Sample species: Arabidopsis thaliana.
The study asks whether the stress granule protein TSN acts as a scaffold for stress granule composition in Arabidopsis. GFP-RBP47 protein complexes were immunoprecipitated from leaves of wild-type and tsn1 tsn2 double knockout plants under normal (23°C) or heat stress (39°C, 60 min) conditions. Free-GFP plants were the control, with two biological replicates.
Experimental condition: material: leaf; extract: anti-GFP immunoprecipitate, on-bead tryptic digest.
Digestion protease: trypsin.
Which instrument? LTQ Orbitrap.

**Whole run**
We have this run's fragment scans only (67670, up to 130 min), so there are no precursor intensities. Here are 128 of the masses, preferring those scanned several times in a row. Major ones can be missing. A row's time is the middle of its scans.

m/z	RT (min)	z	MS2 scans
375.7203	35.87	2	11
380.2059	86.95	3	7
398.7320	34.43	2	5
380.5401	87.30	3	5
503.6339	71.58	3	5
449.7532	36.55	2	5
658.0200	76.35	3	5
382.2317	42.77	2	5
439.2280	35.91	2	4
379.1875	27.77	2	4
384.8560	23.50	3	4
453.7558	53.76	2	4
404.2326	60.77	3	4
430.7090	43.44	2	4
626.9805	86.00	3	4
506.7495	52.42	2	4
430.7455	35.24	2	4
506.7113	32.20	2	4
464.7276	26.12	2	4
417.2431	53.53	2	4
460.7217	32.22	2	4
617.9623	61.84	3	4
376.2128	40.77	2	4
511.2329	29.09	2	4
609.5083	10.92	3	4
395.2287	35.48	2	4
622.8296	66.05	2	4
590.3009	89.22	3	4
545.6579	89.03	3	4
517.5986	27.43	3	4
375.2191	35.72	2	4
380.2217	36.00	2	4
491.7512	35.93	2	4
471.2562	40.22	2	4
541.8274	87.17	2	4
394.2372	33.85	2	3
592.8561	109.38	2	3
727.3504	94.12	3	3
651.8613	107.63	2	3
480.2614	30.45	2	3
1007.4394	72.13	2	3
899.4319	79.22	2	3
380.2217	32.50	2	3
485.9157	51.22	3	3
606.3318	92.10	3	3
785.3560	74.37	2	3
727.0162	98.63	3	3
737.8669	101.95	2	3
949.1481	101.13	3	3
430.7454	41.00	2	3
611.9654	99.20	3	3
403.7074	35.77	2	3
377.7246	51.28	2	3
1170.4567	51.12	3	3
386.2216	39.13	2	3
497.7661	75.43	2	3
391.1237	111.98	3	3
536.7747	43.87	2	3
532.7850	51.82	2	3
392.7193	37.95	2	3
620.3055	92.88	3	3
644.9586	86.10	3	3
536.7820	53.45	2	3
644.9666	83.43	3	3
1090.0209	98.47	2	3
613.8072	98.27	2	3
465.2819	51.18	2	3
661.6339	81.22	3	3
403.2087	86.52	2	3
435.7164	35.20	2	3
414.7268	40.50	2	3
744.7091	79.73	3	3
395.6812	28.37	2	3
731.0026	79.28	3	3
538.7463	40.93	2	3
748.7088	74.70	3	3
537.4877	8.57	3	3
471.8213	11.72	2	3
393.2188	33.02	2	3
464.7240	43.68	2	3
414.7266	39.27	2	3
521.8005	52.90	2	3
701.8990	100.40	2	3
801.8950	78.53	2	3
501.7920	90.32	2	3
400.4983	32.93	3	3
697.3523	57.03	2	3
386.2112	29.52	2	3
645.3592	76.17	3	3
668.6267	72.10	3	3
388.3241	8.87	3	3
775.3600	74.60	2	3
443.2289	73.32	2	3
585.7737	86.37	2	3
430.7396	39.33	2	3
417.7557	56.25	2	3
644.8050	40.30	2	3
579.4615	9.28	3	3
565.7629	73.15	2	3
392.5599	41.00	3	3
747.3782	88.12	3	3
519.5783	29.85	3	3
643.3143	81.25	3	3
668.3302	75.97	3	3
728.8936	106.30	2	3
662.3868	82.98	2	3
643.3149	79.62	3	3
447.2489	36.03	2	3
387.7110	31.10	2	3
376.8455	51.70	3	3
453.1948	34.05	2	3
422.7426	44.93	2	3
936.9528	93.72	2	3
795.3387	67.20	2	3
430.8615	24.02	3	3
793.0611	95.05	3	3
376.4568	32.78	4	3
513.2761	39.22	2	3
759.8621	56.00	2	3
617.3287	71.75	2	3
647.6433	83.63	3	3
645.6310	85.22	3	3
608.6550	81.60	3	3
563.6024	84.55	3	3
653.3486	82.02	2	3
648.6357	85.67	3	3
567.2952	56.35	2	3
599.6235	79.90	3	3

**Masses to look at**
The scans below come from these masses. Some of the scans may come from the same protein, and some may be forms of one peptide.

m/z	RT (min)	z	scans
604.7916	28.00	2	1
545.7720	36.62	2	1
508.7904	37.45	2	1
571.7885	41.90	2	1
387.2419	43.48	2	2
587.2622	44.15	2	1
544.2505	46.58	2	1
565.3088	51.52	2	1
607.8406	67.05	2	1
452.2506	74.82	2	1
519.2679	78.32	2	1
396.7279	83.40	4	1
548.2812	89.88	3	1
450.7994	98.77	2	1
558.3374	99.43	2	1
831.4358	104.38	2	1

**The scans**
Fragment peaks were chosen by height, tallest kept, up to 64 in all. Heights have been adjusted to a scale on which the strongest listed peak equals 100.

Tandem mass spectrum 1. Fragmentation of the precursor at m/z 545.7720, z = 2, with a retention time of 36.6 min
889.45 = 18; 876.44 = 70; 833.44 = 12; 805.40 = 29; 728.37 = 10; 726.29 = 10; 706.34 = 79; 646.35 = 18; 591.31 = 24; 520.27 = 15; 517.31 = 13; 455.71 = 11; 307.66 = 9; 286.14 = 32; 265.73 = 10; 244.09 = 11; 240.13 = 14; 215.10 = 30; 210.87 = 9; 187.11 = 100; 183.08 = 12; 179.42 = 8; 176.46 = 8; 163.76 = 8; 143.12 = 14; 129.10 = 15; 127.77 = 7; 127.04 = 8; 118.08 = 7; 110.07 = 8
Annotation:
129.10,y1-H2O
187.11,a2
215.10,b2
286.14,b3
520.27,y6
591.31,y7
706.34,y8
805.40,y9
876.44,y10
Proposed peptide: DVAVDAATGSGK - very likely
Protein: DEAD-box ATP-dependent RNA helicase 18 (RH18, Q9FLB0)

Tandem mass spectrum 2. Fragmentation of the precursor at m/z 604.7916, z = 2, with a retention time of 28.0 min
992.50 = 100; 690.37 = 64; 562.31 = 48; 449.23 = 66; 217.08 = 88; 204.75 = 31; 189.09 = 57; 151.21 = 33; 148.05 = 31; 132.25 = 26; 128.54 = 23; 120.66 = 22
Annotation:
189.09,a2
217.08,b2
449.23,y4
562.31,y5
690.37,y6
992.50,y9
Proposed peptide: SESSQQLTNSK - very likely
Protein: DEAD-box ATP-dependent RNA helicase 18 (RH18, Q9FLB0)

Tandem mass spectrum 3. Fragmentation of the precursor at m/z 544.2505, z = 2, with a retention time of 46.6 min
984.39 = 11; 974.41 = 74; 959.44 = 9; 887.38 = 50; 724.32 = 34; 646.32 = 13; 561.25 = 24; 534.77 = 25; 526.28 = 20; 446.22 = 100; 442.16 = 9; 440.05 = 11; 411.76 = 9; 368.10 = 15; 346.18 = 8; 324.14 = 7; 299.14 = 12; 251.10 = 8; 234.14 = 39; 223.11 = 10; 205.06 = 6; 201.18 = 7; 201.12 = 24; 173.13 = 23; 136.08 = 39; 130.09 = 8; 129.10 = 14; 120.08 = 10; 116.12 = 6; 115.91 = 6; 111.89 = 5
Annotation:
129.10,y1-H2O
130.09,y1-NH3
136.08,imm Y
173.13,a2
201.12,b2
223.11,int(SY-CO)
234.14,y2
251.10,int(SY)
346.18,b3-H2O
442.16,int(YYD)
446.22,y4
561.25,y5
724.32,y6
887.38,y7
974.41,y8
Proposed peptide: ISYYDPDSK - near certain
Protein: Coilin (COIL, Q8RWK8)

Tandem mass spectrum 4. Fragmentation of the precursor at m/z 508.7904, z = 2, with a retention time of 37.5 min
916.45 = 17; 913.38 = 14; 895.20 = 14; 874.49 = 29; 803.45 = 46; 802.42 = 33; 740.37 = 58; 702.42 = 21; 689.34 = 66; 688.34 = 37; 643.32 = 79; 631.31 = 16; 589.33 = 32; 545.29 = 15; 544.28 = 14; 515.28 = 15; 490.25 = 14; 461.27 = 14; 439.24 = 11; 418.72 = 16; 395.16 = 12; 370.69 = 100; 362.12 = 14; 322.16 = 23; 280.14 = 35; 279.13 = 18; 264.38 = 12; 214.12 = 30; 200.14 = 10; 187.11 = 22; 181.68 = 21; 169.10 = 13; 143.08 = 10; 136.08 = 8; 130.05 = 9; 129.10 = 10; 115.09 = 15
Annotation:
115.09,a2
129.10,y1-H2O
143.08,b2
214.12,b3
461.27,y4
589.33,y5
702.42,y6
803.45,y7
874.49,y8
Proposed peptide: AAATIQSQVK - near certain
Protein: Myosin-1 (VIII-1, Q9LHE9)

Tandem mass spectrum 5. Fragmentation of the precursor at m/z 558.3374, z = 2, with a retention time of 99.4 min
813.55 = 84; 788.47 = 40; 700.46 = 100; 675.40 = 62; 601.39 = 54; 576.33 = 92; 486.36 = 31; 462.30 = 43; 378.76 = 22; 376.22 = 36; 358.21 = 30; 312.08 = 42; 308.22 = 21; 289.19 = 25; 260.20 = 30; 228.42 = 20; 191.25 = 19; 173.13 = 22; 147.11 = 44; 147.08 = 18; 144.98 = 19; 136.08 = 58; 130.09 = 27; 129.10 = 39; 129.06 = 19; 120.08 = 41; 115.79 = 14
Annotation:
129.10,y1-H2O
130.09,y1-NH3
147.08,a2
147.11,y1
260.20,y2
462.30,y8-H2O^2+
486.36,y4
601.39,y5
700.46,y6
813.55,y7
Proposed peptide: SSQLVDLLIK - near certain
Protein: DEAD-box ATP-dependent RNA helicase 18 (RH18, Q9FLB0)

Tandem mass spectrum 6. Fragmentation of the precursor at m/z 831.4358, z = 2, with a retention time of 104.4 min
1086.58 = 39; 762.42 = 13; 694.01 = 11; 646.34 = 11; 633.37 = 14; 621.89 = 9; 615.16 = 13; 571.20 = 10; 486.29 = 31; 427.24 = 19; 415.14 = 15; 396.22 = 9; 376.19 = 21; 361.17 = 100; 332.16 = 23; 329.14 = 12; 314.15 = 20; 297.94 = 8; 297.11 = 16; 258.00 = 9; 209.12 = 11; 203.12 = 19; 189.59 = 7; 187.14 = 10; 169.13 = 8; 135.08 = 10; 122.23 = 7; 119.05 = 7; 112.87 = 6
Annotation:
203.12,a2
314.15,b3-H2O
332.16,b3
427.24,b4-H2O
486.29,y4
633.37,y5
1086.58,y9
Proposed peptide: MVTLMPVQEFPIEK - very likely
Protein: Coilin (COIL, Q8RWK8)

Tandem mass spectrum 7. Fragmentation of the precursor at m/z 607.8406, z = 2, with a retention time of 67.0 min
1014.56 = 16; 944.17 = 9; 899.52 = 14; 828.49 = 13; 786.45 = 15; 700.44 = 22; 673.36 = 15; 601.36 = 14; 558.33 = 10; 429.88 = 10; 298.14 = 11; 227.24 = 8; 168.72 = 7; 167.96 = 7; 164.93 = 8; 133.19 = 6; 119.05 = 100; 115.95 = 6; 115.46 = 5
Annotation:
298.14,b3-H2O
601.36,y5
700.44,y6
828.49,y7
899.52,y8
1014.56,y9
Proposed peptide: VTDAQVEIAIR - near certain
Protein: Protein TIC110, chloroplastic (TIC110, Q8LPR9)

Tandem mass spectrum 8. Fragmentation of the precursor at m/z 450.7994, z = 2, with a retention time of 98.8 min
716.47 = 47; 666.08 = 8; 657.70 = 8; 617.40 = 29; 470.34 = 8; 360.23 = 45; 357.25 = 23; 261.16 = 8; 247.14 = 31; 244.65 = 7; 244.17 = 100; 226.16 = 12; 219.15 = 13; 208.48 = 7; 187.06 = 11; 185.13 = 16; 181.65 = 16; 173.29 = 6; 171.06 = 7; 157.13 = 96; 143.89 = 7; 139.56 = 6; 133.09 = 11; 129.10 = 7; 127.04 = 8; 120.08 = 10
Annotation:
120.08,imm F
129.10,y1-H2O
157.13,a2
185.13,b2
219.15,int(VF-CO)
226.16,y2-H2O
244.17,y2
247.14,int(VF)
357.25,y3
360.23,int(IVF)
470.34,y4
617.40,y5
716.47,y6
Proposed peptide: AIVFLLPK - near certain
Protein: DEAD-box ATP-dependent RNA helicase 18 (RH18, Q9FLB0)

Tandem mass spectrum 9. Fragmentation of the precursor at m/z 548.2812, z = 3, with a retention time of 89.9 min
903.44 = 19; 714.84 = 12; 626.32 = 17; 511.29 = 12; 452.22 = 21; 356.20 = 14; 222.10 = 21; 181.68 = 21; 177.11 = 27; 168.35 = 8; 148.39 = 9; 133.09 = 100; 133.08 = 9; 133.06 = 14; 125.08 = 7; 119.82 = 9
Annotation:
452.22,y7^2+
626.32,b6
903.44,y7
Proposed peptide: VEKDPGIPNDWPFK at M+1 - toss-up
Protein: Guanine nucleotide-binding protein-like NSN1 (NSN1, Q9M8Z5), if the peptide is right

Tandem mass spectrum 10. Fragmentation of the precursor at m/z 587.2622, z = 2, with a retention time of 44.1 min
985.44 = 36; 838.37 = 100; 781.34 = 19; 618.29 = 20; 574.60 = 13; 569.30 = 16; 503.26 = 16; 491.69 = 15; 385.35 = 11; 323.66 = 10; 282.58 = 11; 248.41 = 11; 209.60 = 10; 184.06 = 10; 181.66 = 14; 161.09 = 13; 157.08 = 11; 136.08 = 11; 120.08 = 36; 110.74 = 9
Annotation:
120.08,imm F
136.08,imm Y
161.09,a2
503.26,y4
618.29,y5
781.34,y6
838.37,y7
985.44,y8
Proposed peptide: TSFGYDQEAR - near certain
Protein: Protein IQ-DOMAIN 32 (IQD32, Q9FXI5)

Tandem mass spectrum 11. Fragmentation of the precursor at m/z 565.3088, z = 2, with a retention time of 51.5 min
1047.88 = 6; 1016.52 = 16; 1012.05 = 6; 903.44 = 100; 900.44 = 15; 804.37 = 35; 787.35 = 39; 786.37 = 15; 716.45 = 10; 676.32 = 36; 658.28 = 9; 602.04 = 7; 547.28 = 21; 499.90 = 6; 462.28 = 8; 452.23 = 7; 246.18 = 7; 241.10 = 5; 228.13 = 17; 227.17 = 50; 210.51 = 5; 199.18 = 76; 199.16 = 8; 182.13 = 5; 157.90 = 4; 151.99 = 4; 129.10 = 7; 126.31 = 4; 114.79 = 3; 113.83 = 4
Annotation: nothing assigned
Proposed peptide: unidentified

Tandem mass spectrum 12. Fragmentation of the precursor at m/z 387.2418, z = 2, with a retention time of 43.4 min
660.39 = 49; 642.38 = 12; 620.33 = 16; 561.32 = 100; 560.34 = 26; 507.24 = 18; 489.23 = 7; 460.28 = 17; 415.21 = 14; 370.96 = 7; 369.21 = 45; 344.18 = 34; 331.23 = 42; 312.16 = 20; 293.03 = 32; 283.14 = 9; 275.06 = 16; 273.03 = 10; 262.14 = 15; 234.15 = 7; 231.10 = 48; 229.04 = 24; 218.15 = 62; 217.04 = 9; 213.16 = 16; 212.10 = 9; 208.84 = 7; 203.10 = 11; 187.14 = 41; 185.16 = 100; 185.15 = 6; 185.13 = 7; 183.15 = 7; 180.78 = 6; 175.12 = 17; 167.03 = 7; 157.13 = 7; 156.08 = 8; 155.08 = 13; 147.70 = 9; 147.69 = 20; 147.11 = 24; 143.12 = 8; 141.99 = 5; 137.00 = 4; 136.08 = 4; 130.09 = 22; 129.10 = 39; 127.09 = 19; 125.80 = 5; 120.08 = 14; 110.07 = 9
Annotation:
129.10,y1-H2O
130.09,y1-NH3
147.11,y1
157.13,int(LA-CO)
185.13,int(LA)
185.16,a2
203.10,int(TE-CO)
213.16,b2
218.15,y2
231.10,int(TE)
331.23,y3
344.18,int(TEL)
415.21,int(TELA)
460.28,y4
561.32,y5
642.38,y6-H2O
660.39,y6
Proposed peptide: IVTELAK - near certain
Protein: Guanine nucleotide-binding protein-like NSN1 (NSN1, Q9M8Z5)

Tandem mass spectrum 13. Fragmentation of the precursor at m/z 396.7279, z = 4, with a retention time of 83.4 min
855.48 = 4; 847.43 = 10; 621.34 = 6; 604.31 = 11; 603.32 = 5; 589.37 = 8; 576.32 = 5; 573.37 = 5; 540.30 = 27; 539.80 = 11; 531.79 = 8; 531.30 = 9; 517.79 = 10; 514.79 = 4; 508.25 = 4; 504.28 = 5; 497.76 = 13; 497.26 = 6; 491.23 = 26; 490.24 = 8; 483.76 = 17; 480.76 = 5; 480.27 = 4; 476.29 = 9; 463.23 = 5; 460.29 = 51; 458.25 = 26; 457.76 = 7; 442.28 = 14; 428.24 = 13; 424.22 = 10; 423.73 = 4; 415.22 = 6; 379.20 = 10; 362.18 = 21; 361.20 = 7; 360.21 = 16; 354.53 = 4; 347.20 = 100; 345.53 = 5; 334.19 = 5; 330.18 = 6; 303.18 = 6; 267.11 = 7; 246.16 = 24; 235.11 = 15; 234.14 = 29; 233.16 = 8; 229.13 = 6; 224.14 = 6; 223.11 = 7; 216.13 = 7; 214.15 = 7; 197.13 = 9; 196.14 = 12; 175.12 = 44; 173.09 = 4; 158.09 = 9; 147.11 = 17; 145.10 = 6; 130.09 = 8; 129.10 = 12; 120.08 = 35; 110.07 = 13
Annotation:
110.07,imm H
120.08,imm F
145.10,int(TA-CO)
158.09,y1-NH3
173.09,int(TA)
175.12,y1
214.15,a2
224.14,b2-H2O
229.13,y2-NH3
246.16,y2
267.11,int(HE)
330.18,y3-NH3
347.20,y3
361.20,b3-H2O
362.18,b3-NH3
379.20,b3
423.73,b7-H2O^2+
424.22,b7-NH3^2+
442.28,y4-H2O
460.29,y4
490.24,b4-H2O
491.23,b4-NH3
497.26,b8-H2O^2+
497.76,b8-NH3^2+
504.28,int(IKDF)
508.25,b4
573.37,y5
603.32,b5-H2O
604.31,b5-NH3
621.34,b5
847.43,b7-NH3
Proposed peptide: QIHEIKDFLLTAR - near certain
Protein: Large ribosomal subunit protein eL38z/eL38y (RPL38A, O22860)

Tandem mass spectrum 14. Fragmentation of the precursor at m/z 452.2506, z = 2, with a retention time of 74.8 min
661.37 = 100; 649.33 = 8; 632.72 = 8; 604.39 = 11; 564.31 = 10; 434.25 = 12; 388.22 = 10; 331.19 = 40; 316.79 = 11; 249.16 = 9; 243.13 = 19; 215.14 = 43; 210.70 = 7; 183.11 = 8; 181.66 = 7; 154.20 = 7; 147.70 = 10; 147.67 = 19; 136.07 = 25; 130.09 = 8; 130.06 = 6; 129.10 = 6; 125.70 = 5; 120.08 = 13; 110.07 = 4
Annotation: nothing assigned
Proposed peptide: not identified

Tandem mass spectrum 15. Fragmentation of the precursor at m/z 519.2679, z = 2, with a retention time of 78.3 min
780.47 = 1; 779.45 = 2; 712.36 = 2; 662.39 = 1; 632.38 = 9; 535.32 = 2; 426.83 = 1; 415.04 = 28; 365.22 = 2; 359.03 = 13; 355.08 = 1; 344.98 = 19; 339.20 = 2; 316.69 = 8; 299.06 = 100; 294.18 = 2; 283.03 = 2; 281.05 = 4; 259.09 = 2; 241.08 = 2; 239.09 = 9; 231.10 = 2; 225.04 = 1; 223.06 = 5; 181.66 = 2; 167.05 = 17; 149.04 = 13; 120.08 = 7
Annotation:
120.08,imm F
231.10,a2
241.08,b2-H2O
259.09,b2
294.18,y2
316.69,y6^2+
365.22,y3
535.32,y5
632.38,y6
779.45,y7
Proposed peptide: EEFPAVAFK - very likely
Protein: Guanine nucleotide-binding protein-like NSN1 (NSN1, Q9M8Z5)

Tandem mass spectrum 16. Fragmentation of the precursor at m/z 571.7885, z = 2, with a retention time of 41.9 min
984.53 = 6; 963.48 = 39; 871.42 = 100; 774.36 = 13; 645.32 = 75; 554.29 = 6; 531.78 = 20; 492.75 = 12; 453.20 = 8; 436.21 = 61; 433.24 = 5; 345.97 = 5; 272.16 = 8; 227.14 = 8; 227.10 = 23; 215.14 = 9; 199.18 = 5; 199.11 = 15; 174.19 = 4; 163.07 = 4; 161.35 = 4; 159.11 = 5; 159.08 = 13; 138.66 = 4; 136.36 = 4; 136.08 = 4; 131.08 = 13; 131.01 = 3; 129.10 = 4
Annotation:
129.10,y1-H2O
131.08,a2
159.08,b2
199.11,int(PE-CO)
227.10,int(PE)
272.16,b3
433.24,y4
436.21,y8^2+
492.75,y9^2+
645.32,y6
774.36,y7
871.42,y8
Proposed peptide: SALPEPDQSAK - near certain
Protein: Coilin (COIL, Q8RWK8)

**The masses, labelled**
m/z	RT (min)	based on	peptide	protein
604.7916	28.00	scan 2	SESSQQLTNSK	RH18
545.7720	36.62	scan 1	DVAVDAATGSGK	RH18
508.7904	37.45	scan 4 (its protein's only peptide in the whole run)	AAATIQSQVK	VIII-1 (rests on one peptide)
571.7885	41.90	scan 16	SALPEPDQSAK	COIL
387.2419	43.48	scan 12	IVTELAK	NSN1
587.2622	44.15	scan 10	TSFGYDQEAR	IQD32
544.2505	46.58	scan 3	ISYYDPDSK	COIL
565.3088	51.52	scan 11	unlabelled	-
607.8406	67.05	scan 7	VTDAQVEIAIR	TIC110
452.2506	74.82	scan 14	unlabelled	-
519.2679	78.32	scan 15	EEFPAVAFK	NSN1
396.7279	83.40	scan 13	QIHEIKDFLLTAR	RPL38A
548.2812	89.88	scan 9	VEKDPGIPNDWPFK at M+1 (uncertain)	NSN1, if the peptide is right
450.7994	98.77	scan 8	AIVFLLPK	RH18
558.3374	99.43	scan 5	SSQLVDLLIK	RH18
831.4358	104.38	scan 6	MVTLMPVQEFPIEK	COIL

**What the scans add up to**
- Scans 1, 2, 5 and 8: 4 peptides of DEAD-box ATP-dependent RNA helicase 18 (RH18, Q9FLB0). These scans cover residues 55-66, 234-244, 262-271 and 378-385 of its 593 residues.
- Scans 3, 6 and 16: 3 peptides of Coilin (COIL, Q8RWK8). These scans cover residues 449-471 and 520-530 of its 608 residues.
- Scans 12 and 15: 2 peptides of Guanine nucleotide-binding protein-like NSN1 (NSN1, Q9M8Z5). These scans cover residues 194-202 and 419-425 of its 582 residues. Scan 9 may belong here too.